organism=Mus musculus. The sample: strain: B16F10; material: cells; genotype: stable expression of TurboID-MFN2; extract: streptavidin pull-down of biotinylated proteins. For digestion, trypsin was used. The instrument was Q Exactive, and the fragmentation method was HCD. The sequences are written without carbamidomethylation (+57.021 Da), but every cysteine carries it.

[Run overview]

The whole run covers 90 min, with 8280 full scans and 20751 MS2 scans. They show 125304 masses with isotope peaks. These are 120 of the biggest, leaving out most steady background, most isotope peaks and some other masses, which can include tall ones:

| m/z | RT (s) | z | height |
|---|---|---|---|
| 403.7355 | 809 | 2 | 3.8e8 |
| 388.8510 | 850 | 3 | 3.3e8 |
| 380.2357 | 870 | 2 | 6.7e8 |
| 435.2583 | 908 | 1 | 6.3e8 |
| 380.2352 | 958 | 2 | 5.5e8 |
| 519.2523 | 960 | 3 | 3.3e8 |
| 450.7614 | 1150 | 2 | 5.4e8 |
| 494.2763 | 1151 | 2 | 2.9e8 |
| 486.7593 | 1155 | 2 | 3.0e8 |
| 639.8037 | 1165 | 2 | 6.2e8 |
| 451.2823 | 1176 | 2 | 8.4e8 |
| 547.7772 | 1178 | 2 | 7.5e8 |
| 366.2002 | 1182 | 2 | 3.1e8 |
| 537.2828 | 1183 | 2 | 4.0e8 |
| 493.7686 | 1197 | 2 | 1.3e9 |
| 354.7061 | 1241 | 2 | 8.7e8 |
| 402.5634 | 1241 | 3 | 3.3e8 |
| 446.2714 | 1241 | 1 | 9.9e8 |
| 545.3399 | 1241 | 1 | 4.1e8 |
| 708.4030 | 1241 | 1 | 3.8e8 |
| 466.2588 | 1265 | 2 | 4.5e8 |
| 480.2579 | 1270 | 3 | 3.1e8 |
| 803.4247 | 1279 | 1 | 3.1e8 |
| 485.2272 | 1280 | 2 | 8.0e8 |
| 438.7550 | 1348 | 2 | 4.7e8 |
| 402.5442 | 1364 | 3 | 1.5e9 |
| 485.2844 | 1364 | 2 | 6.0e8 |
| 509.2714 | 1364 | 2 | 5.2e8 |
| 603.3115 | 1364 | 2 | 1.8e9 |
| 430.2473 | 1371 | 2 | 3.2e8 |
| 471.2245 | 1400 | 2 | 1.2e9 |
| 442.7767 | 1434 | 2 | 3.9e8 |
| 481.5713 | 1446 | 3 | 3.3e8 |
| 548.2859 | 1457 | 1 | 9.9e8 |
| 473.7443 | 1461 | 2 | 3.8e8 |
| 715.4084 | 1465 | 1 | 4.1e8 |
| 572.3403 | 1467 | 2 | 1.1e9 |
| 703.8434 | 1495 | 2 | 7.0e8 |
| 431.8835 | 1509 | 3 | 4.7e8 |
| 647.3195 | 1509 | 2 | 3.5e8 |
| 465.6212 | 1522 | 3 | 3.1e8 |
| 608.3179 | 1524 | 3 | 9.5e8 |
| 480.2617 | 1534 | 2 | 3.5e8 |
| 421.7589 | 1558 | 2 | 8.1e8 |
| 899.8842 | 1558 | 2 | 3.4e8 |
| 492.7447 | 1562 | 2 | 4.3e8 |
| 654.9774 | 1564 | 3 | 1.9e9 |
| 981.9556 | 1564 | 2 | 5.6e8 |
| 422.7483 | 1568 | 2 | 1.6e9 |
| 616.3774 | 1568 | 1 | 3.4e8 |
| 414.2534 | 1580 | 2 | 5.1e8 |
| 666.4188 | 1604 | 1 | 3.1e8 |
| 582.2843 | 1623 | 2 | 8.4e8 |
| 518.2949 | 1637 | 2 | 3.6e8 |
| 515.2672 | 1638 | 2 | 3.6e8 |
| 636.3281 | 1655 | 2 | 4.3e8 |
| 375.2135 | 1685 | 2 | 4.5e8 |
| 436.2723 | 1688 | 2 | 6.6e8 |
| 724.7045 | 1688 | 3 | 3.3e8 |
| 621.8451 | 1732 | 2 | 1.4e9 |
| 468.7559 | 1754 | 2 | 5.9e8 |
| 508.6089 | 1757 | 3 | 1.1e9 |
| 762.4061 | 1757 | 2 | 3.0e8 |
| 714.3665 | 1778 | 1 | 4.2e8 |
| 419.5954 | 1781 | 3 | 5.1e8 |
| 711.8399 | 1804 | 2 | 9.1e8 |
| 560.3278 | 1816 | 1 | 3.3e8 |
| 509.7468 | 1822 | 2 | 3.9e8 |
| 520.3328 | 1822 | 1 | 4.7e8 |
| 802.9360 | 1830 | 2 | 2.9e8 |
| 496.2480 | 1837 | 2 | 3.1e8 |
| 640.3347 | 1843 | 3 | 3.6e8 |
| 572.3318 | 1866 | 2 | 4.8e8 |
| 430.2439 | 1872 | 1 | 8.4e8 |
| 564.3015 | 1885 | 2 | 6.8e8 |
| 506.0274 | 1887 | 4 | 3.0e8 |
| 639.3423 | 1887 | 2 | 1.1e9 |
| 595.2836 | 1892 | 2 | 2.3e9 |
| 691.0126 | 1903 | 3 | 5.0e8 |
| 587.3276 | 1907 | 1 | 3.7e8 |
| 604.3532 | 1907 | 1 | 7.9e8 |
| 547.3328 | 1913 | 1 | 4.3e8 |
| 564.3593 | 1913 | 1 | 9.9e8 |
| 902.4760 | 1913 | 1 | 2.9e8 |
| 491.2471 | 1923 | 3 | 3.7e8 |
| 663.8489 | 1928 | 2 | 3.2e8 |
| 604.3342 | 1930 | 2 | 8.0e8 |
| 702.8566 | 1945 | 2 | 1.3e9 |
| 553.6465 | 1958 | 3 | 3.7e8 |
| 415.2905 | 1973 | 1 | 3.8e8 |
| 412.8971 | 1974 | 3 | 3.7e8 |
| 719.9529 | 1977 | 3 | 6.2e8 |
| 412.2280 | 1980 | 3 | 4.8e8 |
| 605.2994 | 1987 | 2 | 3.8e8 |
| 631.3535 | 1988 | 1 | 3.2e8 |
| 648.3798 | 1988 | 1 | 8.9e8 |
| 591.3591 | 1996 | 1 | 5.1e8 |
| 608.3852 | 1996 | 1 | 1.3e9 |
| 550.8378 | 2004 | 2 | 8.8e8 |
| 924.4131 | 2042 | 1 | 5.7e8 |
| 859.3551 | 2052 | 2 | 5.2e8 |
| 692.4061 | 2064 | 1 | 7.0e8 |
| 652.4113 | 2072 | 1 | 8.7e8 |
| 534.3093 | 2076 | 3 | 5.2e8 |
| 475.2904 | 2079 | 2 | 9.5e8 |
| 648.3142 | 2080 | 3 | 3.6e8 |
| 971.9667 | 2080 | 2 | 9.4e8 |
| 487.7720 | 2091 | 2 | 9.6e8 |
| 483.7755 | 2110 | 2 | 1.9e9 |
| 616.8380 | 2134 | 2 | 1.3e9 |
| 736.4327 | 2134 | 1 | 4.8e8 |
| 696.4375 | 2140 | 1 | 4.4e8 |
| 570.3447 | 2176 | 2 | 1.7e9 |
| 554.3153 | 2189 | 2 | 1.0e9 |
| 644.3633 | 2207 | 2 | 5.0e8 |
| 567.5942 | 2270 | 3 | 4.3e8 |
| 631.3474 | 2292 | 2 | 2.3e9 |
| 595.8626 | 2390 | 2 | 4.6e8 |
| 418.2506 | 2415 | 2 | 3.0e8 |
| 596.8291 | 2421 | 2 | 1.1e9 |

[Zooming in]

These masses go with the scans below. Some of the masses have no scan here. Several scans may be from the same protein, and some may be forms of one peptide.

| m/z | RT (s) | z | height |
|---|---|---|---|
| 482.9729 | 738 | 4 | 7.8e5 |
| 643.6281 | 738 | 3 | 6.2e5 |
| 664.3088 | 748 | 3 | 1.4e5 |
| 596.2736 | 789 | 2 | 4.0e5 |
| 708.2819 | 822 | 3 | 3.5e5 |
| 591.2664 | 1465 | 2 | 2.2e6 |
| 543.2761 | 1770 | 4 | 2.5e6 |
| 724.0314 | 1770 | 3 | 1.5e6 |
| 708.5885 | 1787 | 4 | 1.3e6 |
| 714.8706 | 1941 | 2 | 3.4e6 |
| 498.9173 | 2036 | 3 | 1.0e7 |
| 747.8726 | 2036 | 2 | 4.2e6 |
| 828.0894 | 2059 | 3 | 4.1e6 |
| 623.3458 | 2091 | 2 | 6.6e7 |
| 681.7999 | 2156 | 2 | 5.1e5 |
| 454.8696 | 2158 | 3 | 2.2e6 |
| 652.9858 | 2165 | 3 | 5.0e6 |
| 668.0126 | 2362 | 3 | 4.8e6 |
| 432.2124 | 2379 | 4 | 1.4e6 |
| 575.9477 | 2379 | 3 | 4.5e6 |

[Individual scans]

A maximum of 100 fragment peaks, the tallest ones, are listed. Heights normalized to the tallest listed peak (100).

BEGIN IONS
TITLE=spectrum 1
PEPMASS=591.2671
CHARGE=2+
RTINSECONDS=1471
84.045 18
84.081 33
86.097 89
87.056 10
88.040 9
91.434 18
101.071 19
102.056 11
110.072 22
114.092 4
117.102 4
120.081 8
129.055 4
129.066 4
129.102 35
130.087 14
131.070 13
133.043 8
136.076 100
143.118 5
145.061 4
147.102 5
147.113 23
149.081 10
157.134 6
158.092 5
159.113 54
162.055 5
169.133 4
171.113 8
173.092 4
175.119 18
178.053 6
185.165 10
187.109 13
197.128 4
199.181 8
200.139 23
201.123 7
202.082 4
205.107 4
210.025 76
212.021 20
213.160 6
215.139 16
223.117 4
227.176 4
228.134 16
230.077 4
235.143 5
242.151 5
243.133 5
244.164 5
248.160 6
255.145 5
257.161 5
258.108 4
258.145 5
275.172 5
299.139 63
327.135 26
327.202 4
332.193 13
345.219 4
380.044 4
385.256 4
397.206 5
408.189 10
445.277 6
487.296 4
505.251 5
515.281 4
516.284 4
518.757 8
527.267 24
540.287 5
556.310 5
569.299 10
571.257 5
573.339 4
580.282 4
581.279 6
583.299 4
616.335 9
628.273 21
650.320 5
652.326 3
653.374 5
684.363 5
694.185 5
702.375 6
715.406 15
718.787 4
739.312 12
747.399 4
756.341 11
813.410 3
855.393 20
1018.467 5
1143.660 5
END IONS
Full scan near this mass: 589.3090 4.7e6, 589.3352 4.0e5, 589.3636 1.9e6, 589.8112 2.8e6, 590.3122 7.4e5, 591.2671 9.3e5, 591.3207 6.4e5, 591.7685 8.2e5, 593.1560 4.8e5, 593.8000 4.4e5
Top hit: YYVQGYCTK
ID confidence: firm, 99%
Lower-ranked matches: none
Source protein: Zinc finger CCCH domain-containing protein 8 (Zc3h8, Q9JJ48)
Peak labels:
  84.045 imm. Q-17
  84.081 imm. K-17
  101.071 imm. Q
  129.102 y1-18
  130.087 y1-17
  133.043 imm. C(cam)
  136.076 imm. Y
  147.113 y1
  248.160 y2
  299.139 a2
  327.135 b2
  408.189 y3
  571.257 y4
  628.273 y5
  739.312 y6-17
  756.341 y6
  855.393 y7
  1018.467 y8

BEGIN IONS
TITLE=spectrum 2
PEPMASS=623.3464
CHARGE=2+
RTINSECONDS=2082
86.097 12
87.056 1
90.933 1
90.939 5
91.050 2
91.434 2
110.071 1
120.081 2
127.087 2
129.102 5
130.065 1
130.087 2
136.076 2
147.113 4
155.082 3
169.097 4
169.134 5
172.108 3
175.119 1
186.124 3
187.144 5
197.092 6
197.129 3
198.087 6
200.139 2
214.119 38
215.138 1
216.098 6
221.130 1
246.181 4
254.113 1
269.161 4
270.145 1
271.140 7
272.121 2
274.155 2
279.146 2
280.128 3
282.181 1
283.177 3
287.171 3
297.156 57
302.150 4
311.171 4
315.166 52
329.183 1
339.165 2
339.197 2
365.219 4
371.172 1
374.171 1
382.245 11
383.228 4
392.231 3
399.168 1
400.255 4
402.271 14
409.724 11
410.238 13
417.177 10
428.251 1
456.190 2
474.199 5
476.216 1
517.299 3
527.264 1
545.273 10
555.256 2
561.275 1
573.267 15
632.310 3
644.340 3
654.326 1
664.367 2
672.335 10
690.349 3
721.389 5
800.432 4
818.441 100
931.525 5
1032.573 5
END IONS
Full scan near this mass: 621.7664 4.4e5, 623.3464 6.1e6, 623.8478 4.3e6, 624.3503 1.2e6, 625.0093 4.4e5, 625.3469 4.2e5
Top hit: VNTIPGFDGVVK
ID confidence: firm, 99%
Lower-ranked matches: none
Source protein: Propionyl-CoA carboxylase alpha chain, mitochondrial (Pcca, Q91ZA3)
Peak labels:
  86.097 imm. L/I
  87.056 imm. N
  120.081 imm. F
  127.087 PG-28 internal
  129.102 y1-18
  130.087 y1-17
  147.113 y1
  155.082 PG internal
  186.124 a2
  187.144 TI-28 internal
  197.092 b2-17
  197.129 TI-18 internal
  198.087 NT-18 internal
  214.119 b2
  215.138 TI internal
  216.098 NT internal
  246.181 y2
  287.171 a3
  297.156 b3-18
  302.150 PGF internal
  311.171 NTI-18 internal
  315.166 b3
  329.183 NTI internal
  400.255 a4
  402.271 y4
  409.724 y8^2+
  410.238 b4-18
  417.177 PGFD internal
  428.251 b4
  474.199 PGFDG internal
  517.299 y5
  573.267 PGFDGV internal
  664.367 y6
  721.389 y7
  800.432 y8-18
  818.441 y8
  931.525 y9
  1032.573 y10

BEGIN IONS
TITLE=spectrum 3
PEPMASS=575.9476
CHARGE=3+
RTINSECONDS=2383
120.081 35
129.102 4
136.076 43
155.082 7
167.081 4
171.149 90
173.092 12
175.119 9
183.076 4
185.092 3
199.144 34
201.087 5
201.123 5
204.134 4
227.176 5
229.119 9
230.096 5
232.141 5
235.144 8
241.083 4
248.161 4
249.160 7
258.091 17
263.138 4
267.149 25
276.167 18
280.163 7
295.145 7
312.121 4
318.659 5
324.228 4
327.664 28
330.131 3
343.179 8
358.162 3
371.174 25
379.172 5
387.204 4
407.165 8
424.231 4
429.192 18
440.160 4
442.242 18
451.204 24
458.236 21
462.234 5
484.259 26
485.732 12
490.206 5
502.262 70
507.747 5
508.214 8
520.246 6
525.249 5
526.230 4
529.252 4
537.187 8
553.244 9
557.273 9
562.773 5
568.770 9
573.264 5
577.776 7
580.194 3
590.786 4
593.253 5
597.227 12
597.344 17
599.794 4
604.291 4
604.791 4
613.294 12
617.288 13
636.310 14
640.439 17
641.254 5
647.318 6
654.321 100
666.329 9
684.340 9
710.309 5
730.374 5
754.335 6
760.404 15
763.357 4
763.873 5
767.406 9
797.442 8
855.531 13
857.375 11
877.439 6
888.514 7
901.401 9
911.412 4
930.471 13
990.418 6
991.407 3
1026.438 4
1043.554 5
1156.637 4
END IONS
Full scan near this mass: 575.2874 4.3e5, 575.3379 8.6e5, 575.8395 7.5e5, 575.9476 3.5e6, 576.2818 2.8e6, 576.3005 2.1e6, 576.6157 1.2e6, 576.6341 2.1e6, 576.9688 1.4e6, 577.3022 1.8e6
Top hit: VVEEAPSIFLDPETR, carrying an aluminium ion in place of three protons (+23.958 Da) at an undetermined site
ID confidence: good, 90%
Lower-ranked matches: none
Source protein: Propionyl-CoA carboxylase alpha chain, mitochondrial (Pcca, Q91ZA3)
Peak labels:
  120.081 imm. F
  171.149 a2
  175.119 y1
  199.144 b2
  276.167 y2
  312.121 y5-18^2+
  330.131 EEA internal
  358.162 VEE internal
  387.204 y3-18
  451.204 y7^2+
  502.262 y4
  507.747 y8^2+
  590.786 y10-18^2+
  599.794 y10^2+
  641.254 y5
  754.335 y6
  901.401 y7

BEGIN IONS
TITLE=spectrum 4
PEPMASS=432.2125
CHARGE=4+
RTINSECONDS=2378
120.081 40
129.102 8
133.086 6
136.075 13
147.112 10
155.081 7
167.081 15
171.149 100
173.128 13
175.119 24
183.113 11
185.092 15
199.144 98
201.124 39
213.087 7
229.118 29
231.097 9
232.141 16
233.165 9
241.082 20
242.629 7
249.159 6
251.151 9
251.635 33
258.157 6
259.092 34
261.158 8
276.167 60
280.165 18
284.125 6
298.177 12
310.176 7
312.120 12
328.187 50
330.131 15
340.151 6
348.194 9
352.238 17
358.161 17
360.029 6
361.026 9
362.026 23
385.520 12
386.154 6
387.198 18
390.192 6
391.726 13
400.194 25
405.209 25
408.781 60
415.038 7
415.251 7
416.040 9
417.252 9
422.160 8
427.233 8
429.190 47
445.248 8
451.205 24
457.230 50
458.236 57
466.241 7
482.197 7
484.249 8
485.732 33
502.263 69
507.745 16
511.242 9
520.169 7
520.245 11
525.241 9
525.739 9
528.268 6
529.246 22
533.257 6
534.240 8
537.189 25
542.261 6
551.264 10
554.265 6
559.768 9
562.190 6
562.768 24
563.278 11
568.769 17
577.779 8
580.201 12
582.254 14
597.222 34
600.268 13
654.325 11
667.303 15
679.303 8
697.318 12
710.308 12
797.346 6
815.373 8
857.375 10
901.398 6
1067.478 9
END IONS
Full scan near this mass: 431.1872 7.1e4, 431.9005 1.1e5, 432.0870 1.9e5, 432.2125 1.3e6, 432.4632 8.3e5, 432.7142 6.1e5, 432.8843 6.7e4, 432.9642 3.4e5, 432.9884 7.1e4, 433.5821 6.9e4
Same neutral mass as scan 3, at another charge and at about the same time. Recurring here: scan 3's b2, y1, y2, y4, y7, y7^2+ and y8^2+.
Top hit: VVEEAPSIFLDPETR and an aluminium ion in place of three protons (+23.958 Da), position not fixed by the fragments
ID confidence: good, 90%
Lower-ranked matches: none
Source protein: Propionyl-CoA carboxylase alpha chain, mitochondrial (Pcca, Q91ZA3)
Peak labels:
  120.081 imm. F
  171.149 a2
  175.119 y1
  199.144 b2
  242.629 y4-18^2+
  251.635 y4^2+
  258.157 y2-18
  276.167 y2
  280.165 PSI-18 internal
  298.177 PSI internal
  310.176 b3-18
  312.120 y5-18^2+
  328.187 b3
  330.131 EEA internal
  340.151 VEE-18 internal
  348.194 SIF internal
  358.161 VEE internal
  387.198 y3-18
  405.209 y3
  445.248 PSIF internal
  451.205 y7^2+
  457.230 b4
  484.249 y4-18
  502.263 y4
  507.745 y8^2+
  528.268 b5
  542.261 y9-18^2+
  551.264 y9^2+
  697.318 PSIFLD(+23.96) internal
  901.398 y7

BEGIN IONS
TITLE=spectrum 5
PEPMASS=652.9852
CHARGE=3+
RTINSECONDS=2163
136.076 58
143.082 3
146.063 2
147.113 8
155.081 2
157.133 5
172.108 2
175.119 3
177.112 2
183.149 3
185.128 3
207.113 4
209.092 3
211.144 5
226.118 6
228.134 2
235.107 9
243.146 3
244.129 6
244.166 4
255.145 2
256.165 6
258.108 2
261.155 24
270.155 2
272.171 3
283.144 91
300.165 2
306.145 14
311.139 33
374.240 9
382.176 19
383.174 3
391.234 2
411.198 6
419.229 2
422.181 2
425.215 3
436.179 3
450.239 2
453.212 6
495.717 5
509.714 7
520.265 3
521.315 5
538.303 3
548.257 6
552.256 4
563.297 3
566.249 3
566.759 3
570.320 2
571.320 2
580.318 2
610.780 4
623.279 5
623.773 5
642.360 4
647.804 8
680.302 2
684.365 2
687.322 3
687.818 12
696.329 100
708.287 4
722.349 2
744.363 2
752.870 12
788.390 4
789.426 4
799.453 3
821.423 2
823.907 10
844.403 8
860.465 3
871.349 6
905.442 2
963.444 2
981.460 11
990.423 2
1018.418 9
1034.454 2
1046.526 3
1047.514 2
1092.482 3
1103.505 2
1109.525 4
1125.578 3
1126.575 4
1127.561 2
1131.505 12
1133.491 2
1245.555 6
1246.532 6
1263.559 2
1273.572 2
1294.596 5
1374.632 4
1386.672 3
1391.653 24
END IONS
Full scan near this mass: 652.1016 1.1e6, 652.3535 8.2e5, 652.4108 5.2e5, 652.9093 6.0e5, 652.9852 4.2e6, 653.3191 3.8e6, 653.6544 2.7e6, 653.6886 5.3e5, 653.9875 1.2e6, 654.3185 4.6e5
Top hit: FYAALPGQQHCYFLNK
ID confidence: firm, 99%
Lower-ranked matches: none
Source protein: Mediator of RNA polymerase II transcription subunit 1 (Med1, Q925J9)
Peak labels:
  136.076 imm. Y
  143.082 AA internal
  147.113 y1
  155.081 PG internal
  157.133 AL-28 internal
  183.149 LP-28 internal
  185.128 AL internal
  207.113 YA-28 internal
  211.144 LP internal
  228.134 LN internal
  235.107 YA internal
  243.146 y2-18
  244.129 y2-17
  256.165 AAL internal
  261.155 y2
  283.144 a2
  306.145 YAA internal
  311.139 b2
  374.240 y3
  382.176 b3
  411.198 PGQQ internal
  419.229 YAAL internal
  425.215 a4
  453.212 b4
  548.257 PGQQH internal
  610.780 y9-17^2+
  647.804 y10^2+
  684.365 y5
  687.818 y11-17^2+
  696.329 y11^2+
  708.287 PGQQHC internal
  744.363 y12-17^2+
  752.870 y12^2+
  788.390 y13^2+
  823.907 y14^2+
  844.403 y6
  905.442 y15^2+
  981.460 y7
  1092.482 y8-17
  1109.525 y8
  1273.572 b11
  1294.596 y10
  1374.632 y11-17
  1391.653 y11
Likely interfering peptide: EMGEAFAADIPR/2 at m/z 653.81, with y1 175.119, y2 272.171, y5 571.320, y6 642.360, y7 789.426, y8 860.465, y10 1046.526

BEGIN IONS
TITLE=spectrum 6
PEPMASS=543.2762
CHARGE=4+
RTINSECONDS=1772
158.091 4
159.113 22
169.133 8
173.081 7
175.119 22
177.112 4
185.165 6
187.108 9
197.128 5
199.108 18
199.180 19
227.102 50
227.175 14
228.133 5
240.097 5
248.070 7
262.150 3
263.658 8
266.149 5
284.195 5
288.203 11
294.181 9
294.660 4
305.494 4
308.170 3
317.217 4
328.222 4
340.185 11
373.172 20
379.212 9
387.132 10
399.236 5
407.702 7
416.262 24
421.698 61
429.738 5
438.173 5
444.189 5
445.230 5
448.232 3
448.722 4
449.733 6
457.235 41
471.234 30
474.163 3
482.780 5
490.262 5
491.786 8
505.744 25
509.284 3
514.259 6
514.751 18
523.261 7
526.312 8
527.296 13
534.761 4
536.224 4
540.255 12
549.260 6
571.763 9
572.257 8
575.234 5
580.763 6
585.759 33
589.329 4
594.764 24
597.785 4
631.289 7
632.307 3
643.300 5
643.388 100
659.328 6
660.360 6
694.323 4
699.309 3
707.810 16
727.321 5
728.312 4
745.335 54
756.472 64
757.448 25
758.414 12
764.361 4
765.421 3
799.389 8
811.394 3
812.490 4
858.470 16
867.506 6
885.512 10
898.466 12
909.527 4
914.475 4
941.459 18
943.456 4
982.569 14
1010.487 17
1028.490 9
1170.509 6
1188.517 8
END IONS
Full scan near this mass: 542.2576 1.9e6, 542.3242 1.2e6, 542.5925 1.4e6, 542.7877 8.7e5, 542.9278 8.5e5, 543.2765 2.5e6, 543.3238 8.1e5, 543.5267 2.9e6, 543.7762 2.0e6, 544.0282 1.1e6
Top hit: VAHHGENPVSCPELVQQLR
ID confidence: firm, 99%
Lower-ranked matches: none
Source protein: Mediator of RNA polymerase II transcription subunit 1 (Med1, Q925J9)
Peak labels:
  158.091 y1-17
  159.113 VS-28 internal
  169.133 PV-28 internal
  175.119 y1
  187.108 VS internal
  197.128 PV internal
  199.108 PE-28 internal
  227.102 PE internal
  228.133 VQ internal
  248.070 SC internal
  288.203 y2
  308.170 b3
  340.185 PEL internal
  373.172 b7^2+
  387.132 CPE internal
  399.236 y3-17
  416.262 y3
  421.698 b8^2+
  438.173 HGEN internal
  444.189 PVSC internal
  445.230 b4
  471.234 b9^2+
  474.163 SCPE internal
  482.780 y8-18^2+
  491.786 y8^2+
  505.744 b10-18^2+
  514.751 b10^2+
  526.312 y4-18
  527.296 y4-17
  585.759 b11-18^2+
  594.764 b11^2+
  631.289 b6
  643.388 y5
  707.810 b13^2+
  727.321 b7-18
  728.312 b7-17
  745.335 b7
  756.472 y6
  764.361 b14^2+
  867.506 y7-18
  885.512 y7
  941.459 b9
  982.569 y8
  1010.487 b10-18
  1028.490 b10
  1170.509 b11-18
  1188.517 b11

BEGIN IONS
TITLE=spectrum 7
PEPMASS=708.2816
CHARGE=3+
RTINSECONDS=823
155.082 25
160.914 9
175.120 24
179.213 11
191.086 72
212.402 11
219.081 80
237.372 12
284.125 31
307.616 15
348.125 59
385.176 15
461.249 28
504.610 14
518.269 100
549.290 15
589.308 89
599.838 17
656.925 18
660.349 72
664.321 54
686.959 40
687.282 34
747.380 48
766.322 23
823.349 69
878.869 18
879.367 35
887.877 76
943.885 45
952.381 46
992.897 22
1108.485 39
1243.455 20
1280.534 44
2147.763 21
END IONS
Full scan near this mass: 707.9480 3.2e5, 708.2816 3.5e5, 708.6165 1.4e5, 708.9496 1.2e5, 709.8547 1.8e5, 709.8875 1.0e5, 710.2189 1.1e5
Top hit: M(+15.99)AEEGGGGHGDGGSCSAAGSAQR isolated at M+1
ID confidence: firm, 99%
Lower-ranked matches: none
Source protein: F-box only protein 28 (Fbxo28, Q8BIG4)
Peak labels:
  155.082 b2-64
  175.120 y1
  191.086 a2
  219.081 b2
  284.125 b3-64
  348.125 b3
  461.249 y4
  518.269 y5
  589.308 y6
  660.349 y7
  747.380 y8
  766.322 y17^2+
  823.349 y19^2+
  878.869 y20-18^2+
  879.367 y20-18^2+ M+1
  887.877 y20^2+
  943.885 y21-17^2+
  952.381 y21^2+
  1108.485 y12
  1280.534 y14

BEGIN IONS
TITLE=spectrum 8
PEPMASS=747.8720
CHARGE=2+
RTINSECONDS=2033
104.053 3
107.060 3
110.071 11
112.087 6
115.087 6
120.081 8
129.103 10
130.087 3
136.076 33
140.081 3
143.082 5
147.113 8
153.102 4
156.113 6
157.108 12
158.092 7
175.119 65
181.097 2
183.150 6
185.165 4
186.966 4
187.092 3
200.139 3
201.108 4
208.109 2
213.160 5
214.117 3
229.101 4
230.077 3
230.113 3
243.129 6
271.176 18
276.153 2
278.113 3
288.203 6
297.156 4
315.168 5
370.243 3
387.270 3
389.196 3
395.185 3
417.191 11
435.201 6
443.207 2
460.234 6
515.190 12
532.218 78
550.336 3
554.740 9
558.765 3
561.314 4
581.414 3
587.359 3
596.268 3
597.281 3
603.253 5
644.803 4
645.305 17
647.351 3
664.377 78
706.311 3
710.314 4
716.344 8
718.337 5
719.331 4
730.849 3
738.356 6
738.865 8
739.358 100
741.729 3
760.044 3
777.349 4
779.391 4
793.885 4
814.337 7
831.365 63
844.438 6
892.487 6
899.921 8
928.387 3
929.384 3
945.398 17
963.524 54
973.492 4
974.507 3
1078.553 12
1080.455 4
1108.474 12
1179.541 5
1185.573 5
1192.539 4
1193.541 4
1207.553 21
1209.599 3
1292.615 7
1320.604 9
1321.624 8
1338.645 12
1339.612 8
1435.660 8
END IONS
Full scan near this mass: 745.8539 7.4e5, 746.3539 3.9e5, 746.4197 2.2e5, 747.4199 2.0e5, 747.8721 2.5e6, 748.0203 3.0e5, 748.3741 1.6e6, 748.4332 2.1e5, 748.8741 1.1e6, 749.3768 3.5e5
Top hit: RMEDALDNYVIR
ID confidence: firm, 99%
Lower-ranked matches: none
Source protein: Propionyl-CoA carboxylase alpha chain, mitochondrial (Pcca, Q91ZA3)
Peak labels:
  104.053 imm. M
  112.087 imm. R-17
  136.076 imm. Y
  157.108 y1-18
  158.092 y1-17
  175.119 y1
  185.165 VI-28 internal
  213.160 VI internal
  230.077 DN internal
  271.176 y2-17
  278.113 NY internal
  288.203 y2
  370.243 y3-17
  387.270 y3
  389.196 a3
  417.191 b3
  515.190 b4-17
  532.218 b4
  550.336 y4
  554.740 b9^2+
  603.253 b5
  647.351 y5-17
  664.377 y5
  716.344 b6
  738.865 p-18^2+
  739.358 p-17^2+
  814.337 b7-17
  831.365 b7
  892.487 y7
  928.387 b8-17
  929.384 b8-17 M+1
  945.398 b8
  963.524 y8
  1078.553 y9
  1108.474 b9
  1179.541 a10
  1207.553 b10
  1321.624 y11-17
  1338.645 y11
Likely interfering peptide: AAATQPDGKDTPDEPWAFPAR/3 at m/z 747.69, with b2 143.082, b3 214.117, b4 315.168, y5 561.314, y8 973.492, y10 1185.573

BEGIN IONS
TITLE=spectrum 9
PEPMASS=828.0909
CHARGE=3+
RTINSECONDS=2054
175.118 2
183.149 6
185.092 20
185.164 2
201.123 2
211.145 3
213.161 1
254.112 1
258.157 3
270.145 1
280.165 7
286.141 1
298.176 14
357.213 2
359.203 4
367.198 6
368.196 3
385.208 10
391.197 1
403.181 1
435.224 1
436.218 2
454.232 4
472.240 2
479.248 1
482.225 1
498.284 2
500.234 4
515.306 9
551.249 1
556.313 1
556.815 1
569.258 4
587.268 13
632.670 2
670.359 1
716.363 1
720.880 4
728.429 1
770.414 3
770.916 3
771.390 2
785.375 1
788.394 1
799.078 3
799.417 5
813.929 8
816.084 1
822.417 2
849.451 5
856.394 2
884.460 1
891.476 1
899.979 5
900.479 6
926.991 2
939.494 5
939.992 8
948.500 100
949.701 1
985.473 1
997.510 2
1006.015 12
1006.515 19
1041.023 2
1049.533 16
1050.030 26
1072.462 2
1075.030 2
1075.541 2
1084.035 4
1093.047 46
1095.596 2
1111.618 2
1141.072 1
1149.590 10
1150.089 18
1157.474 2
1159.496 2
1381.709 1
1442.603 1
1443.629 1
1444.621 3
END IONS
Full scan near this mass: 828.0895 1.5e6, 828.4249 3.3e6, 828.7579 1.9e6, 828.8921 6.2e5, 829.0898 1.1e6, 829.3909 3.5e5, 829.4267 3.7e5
Top hit: SPISSDPTASVTNNPILSADRPSR
ID confidence: firm, 99%
Lower-ranked matches: none
Source protein: Mediator of RNA polymerase II transcription subunit 1 (Med1, Q925J9)
Peak labels:
  175.118 y1
  183.149 PI-28 internal
  185.092 b2
  201.123 IS internal
  211.145 PI internal
  258.157 y4^2+
  270.145 PTA internal
  280.165 b3-18
  298.176 b3
  357.213 a4
  359.203 y3
  367.198 b4-18
  385.208 b4
  403.181 ISSD internal
  454.232 b5-18
  472.240 b5
  498.284 y4-17
  500.234 PISSD internal
  515.306 y4
  556.313 y10^2+
  556.815 y10^2+ M+1
  569.258 b6-18
  587.268 b6
  670.359 y12^2+
  720.880 y13^2+
  770.414 y14^2+
  770.916 y14^2+ M+1
  785.375 b8
  788.394 y7
  799.078 y23^3+
  799.417 y23^3+ M+1
  813.929 y15^2+
  822.417 p-17^3+
  849.451 y16^2+
  856.394 b9
  884.460 y8-17
  899.979 y17^2+
  900.479 y17^2+ M+1
  939.494 y18-18^2+
  939.992 y18-17^2+
  948.500 y18^2+
  997.510 y19-17^2+
  1006.015 y19^2+
  1006.515 y19^2+ M+1
  1041.023 y20-17^2+
  1049.533 y20^2+
  1050.030 y20^2+ M+1
  1084.035 y21-18^2+
  1093.047 y21^2+
  1111.618 y10
  1141.072 y22-17^2+
  1149.590 y22^2+
  1150.089 y22^2+ M+1

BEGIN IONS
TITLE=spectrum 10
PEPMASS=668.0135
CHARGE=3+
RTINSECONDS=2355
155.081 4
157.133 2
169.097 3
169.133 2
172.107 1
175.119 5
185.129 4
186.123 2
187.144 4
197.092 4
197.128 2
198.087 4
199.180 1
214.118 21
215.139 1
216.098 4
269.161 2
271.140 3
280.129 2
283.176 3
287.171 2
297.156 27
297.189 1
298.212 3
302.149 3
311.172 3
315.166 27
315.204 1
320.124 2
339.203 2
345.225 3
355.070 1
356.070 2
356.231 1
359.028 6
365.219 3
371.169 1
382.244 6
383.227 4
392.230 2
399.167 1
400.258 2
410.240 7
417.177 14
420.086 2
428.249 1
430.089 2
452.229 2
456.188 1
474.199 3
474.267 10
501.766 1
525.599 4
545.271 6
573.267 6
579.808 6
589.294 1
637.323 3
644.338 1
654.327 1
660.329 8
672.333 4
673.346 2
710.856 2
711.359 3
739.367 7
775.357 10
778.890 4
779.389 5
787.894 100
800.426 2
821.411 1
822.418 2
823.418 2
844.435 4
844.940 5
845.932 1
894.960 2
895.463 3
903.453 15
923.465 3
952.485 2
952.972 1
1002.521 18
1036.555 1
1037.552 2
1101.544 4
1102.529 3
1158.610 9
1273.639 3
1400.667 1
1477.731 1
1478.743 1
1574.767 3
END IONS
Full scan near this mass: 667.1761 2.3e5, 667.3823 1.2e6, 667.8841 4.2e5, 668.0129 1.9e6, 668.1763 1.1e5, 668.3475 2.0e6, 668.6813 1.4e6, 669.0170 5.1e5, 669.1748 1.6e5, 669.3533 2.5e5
Compared with scan 2, this peptide measures about 756.34 Da heavier. The peaks in common include that scan's b2, b3 and b4. Moved by the same mass: that scan's y1 to 903.453 (y8 here), y2 to 1002.521 (y9 here), y4 to 1158.610 (y11 here), y5 to 1273.639 (y12 here), y7 to 1477.731 (y14 here).
Top hit: VNTIPGFDGVVKDADEAVR
ID confidence: firm, 99%
Lower-ranked matches: none
Source protein: Propionyl-CoA carboxylase alpha chain, mitochondrial (Pcca, Q91ZA3)
Peak labels:
  155.081 PG internal
  175.119 y1
  186.123 a2
  187.144 TI-28 internal
  197.092 b2-17
  197.128 TI-18 internal
  198.087 NT-18 internal
  214.118 b2
  215.139 TI internal
  216.098 NT internal
  287.171 a3
  297.156 b3-18
  302.149 PGF internal
  315.166 b3
  320.124 GFD internal
  345.225 y3
  400.258 a4
  410.240 b4-18
  417.177 PGFD internal
  428.249 b4
  452.229 y8^2+
  474.199 PGFDG internal
  474.267 y4
  501.766 y9^2+
  573.267 PGFDGV internal
  579.808 y11^2+
  589.294 y5
  637.323 y12^2+
  660.329 y6
  710.856 y13^2+
  711.359 y13^2+ M+1
  739.367 y14^2+
  775.357 y7
  778.890 y15-18^2+
  779.389 y15-18^2+ M+1
  787.894 y15^2+
  894.960 y17^2+
  895.463 y17^2+ M+1
  903.453 y8
  1002.521 y9
  1158.610 y11
  1273.639 y12
  1477.731 y14
  1478.743 y14 M+1
  1574.767 y15

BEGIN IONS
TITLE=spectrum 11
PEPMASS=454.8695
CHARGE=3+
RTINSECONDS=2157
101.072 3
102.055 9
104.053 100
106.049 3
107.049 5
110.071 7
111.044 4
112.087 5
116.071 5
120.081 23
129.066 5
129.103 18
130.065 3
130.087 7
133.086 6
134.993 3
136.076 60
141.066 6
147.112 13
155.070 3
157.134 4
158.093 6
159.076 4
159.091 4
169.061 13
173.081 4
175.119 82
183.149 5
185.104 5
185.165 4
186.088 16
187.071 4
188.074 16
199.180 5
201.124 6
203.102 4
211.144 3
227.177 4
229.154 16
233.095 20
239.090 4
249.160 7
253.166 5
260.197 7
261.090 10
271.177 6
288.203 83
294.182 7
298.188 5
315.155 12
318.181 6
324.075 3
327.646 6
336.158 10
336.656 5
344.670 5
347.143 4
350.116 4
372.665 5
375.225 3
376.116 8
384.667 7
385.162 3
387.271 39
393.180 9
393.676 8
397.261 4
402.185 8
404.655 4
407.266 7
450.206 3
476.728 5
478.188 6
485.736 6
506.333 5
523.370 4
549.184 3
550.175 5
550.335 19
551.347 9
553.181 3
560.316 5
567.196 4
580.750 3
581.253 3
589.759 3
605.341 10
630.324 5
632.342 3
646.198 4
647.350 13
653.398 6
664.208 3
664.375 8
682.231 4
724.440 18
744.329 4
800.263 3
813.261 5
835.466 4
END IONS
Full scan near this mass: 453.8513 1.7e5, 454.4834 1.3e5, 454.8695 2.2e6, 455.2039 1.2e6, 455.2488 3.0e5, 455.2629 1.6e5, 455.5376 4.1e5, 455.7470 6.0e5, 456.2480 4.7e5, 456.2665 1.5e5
Compared with scan 8, this peptide measures about 132.14 Da lighter. Recurring here: scan 8's y1, y2, y3, y4 and y5. Moved by the same mass: scan 8's b8 to 813.261 (b7 here).
Top hit: MEDALDNYVIR and an aluminium ion in place of three protons (+23.958 Da), position not fixed by the fragments
ID confidence: good, 90%
Lower-ranked matches: none
Source protein: Propionyl-CoA carboxylase alpha chain, mitochondrial (Pcca, Q91ZA3)
Peak labels:
  102.055 imm. E
  104.053 imm. M
  112.087 imm. R-17
  136.076 imm. Y
  158.093 y1-17
  159.076 DA-28 internal
  175.119 y1
  187.071 DA internal
  233.095 a2
  261.090 b2
  271.177 y2-17
  288.203 y2
  376.116 b3
  387.271 y3
  393.180 y6-18^2+
  402.185 y6^2+
  485.736 y8-17^2+
  550.335 y4
  647.350 y5-17
  664.375 y5
  813.261 b7

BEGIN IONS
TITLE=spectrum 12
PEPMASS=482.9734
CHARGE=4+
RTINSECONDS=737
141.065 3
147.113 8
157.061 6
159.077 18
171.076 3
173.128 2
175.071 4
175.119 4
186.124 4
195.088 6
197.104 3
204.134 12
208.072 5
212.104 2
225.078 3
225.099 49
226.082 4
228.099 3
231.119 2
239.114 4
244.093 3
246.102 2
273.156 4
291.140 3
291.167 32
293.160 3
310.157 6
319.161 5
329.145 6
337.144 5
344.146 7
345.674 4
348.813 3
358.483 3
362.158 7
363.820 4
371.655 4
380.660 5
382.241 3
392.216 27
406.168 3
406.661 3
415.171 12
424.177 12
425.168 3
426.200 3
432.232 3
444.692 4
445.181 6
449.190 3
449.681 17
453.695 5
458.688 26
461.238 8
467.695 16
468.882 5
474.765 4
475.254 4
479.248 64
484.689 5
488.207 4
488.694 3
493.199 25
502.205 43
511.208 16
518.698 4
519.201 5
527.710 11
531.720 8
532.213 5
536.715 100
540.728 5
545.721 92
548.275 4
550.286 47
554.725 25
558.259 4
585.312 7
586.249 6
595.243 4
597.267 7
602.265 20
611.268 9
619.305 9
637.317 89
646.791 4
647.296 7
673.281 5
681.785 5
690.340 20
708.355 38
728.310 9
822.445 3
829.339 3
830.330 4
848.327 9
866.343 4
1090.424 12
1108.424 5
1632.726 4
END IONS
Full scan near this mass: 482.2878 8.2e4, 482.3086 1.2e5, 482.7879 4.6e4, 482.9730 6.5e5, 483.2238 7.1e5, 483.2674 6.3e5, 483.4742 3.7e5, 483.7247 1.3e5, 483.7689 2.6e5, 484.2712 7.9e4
Top hit: SHHSHSSSSSSLASASTSGK
ID confidence: firm, 99%
Lower-ranked matches: none
Source protein: Mediator of RNA polymerase II transcription subunit 1 (Med1, Q925J9)
Peak labels:
  141.065 AS-18 internal
  147.113 y1
  157.061 SS-18 internal
  159.077 AS internal
  175.071 SS internal
  186.124 y2-18
  197.104 a2
  204.134 y2
  225.099 b2
  231.119 y5-18^2+
  273.156 y3-18
  291.167 y3
  310.157 y7-18^2+
  319.161 y7^2+
  337.144 b6^2+
  344.146 b3-18
  345.674 y8-18^2+
  362.158 b3
  371.655 b7-18^2+
  380.660 b7^2+
  392.216 y4
  415.171 b8-18^2+
  424.177 b8^2+
  449.190 b4
  458.688 b9-18^2+
  461.238 y5-18
  467.695 b9^2+
  479.248 y5
  502.205 b10-18^2+
  511.208 b10^2+
  545.721 b11-18^2+
  550.286 y6
  554.725 b11^2+
  558.259 a5
  586.249 b5
  602.265 b12-18^2+
  611.268 b12^2+
  619.305 y7-18
  637.317 y7
  646.791 b13^2+
  673.281 b6
  690.340 y8-18
  708.355 y8
  829.339 b8-18
  1090.424 b11-18

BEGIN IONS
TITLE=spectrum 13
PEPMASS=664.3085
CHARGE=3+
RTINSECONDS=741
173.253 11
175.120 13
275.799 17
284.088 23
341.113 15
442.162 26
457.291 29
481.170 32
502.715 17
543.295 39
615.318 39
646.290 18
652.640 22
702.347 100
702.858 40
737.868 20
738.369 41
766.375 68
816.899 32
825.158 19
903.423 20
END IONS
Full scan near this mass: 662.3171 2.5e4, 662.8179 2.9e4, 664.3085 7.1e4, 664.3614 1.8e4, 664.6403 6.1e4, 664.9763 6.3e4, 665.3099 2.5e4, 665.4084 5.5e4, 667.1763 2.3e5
Top hit: no confident match

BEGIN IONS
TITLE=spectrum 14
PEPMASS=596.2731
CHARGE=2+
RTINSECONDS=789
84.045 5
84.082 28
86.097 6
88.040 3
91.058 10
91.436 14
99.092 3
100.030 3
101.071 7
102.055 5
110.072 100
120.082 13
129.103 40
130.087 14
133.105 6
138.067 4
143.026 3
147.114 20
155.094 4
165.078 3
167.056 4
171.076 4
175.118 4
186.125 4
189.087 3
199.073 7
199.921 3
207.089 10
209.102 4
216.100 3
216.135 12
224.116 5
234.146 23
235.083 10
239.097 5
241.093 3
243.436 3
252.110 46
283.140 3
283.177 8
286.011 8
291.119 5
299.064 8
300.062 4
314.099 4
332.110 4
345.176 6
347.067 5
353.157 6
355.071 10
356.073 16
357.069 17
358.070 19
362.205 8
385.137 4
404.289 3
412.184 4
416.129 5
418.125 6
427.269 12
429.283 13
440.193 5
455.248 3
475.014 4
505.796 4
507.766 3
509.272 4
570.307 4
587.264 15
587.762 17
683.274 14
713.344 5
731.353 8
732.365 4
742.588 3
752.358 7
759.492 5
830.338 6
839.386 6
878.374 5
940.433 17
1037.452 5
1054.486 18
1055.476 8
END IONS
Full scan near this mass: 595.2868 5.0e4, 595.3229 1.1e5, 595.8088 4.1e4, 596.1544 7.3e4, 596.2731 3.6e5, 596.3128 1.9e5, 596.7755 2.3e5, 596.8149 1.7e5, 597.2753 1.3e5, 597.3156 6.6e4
Top hit: HNTSGGEFQSK
ID confidence: firm, 99%
Lower-ranked matches: none
Source protein: Mediator of RNA polymerase II transcription subunit 1 (Med1, Q925J9)
Peak labels:
  84.045 imm. E-18
  84.082 imm. K-17
  101.071 imm. Q
  102.055 imm. E
  110.072 imm. H
  120.082 imm. F
  129.103 y1-18
  130.087 y1-17
  147.114 y1
  171.076 TS-18 internal
  189.087 TS internal
  216.100 NT internal
  216.135 y2-18
  224.116 a2
  234.146 y2
  235.083 b2-17
  252.110 b2
  345.176 y3-17
  353.157 b3
  362.205 y3
  440.193 b4
  509.272 y4
  587.264 p-18^2+
  587.762 p-17^2+
  683.274 b7
  752.358 y7
  830.338 b8
  839.386 y8
  940.433 y9
  1037.452 y10-17
  1054.486 y10

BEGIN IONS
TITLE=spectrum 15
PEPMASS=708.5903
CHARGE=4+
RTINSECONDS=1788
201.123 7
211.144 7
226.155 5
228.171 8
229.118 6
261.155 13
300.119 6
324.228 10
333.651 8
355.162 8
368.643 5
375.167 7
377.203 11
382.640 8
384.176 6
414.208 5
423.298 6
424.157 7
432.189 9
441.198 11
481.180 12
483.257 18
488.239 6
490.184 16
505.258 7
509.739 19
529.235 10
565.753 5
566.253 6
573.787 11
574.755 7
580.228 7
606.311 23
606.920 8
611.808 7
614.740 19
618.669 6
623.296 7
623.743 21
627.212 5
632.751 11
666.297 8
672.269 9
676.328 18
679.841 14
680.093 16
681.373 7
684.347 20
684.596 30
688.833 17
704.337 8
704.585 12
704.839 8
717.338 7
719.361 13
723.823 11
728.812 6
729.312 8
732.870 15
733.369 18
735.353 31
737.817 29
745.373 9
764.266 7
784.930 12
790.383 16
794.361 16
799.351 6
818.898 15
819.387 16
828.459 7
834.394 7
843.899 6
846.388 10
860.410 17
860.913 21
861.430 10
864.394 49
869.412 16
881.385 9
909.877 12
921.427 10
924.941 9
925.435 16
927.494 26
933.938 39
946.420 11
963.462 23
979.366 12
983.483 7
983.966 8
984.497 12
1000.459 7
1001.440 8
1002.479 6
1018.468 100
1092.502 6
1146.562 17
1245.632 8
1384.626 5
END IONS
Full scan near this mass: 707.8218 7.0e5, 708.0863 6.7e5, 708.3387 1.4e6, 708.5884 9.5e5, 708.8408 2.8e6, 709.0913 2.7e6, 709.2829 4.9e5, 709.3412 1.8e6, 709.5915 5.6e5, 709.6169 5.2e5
Top hit: KPAADPEERIDEIDGTEVEETQTEK isolated at M+2
ID confidence: firm, 99%
Lower-ranked matches: none
Source protein: Zinc finger CCCH domain-containing protein 8 (Zc3h8, Q9JJ48)
Peak labels:
  226.155 b2
  355.162 PAAD internal
  377.203 y3
  483.257 b5
  488.239 y4-17
  505.258 y4
  606.311 y5
  611.808 b11^2+
  676.328 b12^2+
  717.338 y6-18
  732.870 b13^2+
  733.369 b13^2+ M+1
  735.353 y6
  790.383 b14^2+
  818.898 b15^2+
  846.388 y7-18
  860.410 b16-18^2+
  860.913 b16-17^2+
  864.394 y7
  869.412 b16^2+
  924.941 b17-18^2+
  925.435 b17-17^2+
  933.938 b17^2+
  963.462 y8
  983.483 b18^2+
  1092.502 y9

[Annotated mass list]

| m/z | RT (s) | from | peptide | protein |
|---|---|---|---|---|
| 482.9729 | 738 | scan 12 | SHHSHSSSSSSLASASTSGK | Med1 |
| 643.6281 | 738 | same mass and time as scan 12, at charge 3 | SHHSHSSSSSSLASASTSGK | Med1 |
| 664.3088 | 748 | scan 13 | no label | - |
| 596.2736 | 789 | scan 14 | HNTSGGEFQSK | Med1 |
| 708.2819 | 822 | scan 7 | M(+15.99)AEEGGGGHGDGGSCSAAGSAQR isolated at M+1 | Fbxo28 |
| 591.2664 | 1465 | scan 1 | YYVQGYCTK | Zc3h8 |
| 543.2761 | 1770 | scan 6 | VAHHGENPVSCPELVQQLR | Med1 |
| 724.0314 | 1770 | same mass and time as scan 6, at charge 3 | VAHHGENPVSCPELVQQLR | Med1 |
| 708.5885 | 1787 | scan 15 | KPAADPEERIDEIDGTEVEETQTEK isolated at M+2 | Zc3h8 |
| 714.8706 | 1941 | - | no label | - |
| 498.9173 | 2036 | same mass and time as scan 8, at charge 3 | RMEDALDNYVIR | Pcca |
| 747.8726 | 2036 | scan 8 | RMEDALDNYVIR | Pcca |
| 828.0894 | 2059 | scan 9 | SPISSDPTASVTNNPILSADRPSR | Med1 |
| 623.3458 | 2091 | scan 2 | VNTIPGFDGVVK | Pcca |
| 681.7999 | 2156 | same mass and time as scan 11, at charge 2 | MEDALDNYVIR plus an aluminium ion in place of three protons (+23.958 Da), site not determined | Pcca |
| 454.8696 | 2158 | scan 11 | MEDALDNYVIR with an aluminium ion in place of three protons (+23.958 Da) (unlocalised) | Pcca |
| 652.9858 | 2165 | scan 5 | FYAALPGQQHCYFLNK | Med1 |
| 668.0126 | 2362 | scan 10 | VNTIPGFDGVVKDADEAVR | Pcca |
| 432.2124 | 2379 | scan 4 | VVEEAPSIFLDPETR and an aluminium ion in place of three protons (+23.958 Da), position not fixed by the fragments | Pcca |
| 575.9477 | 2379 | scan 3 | VVEEAPSIFLDPETR + an aluminium ion in place of three protons (+23.958 Da) (site open) | Pcca |

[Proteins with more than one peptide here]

- Scans 1 and 15: 2 peptides of Zinc finger CCCH domain-containing protein 8 (Zc3h8, Q9JJ48). These scans cover residues 18-42 and 242-250 of its 305 residues.
- Scans 2, 3, 4, 8, 10 and 11: 5 peptides of Propionyl-CoA carboxylase alpha chain, mitochondrial (Pcca, Q91ZA3). These scans cover residues 185-203, 295-309 and 461-472 of its 724 residues.
- Scans 5, 6, 9, 12 and 14: 5 peptides of Mediator of RNA polymerase II transcription subunit 1 (Med1, Q925J9). These scans cover residues 125-143, 363-378, 1096-1115, 1346-1356 and 1530-1553 of its 1575 residues.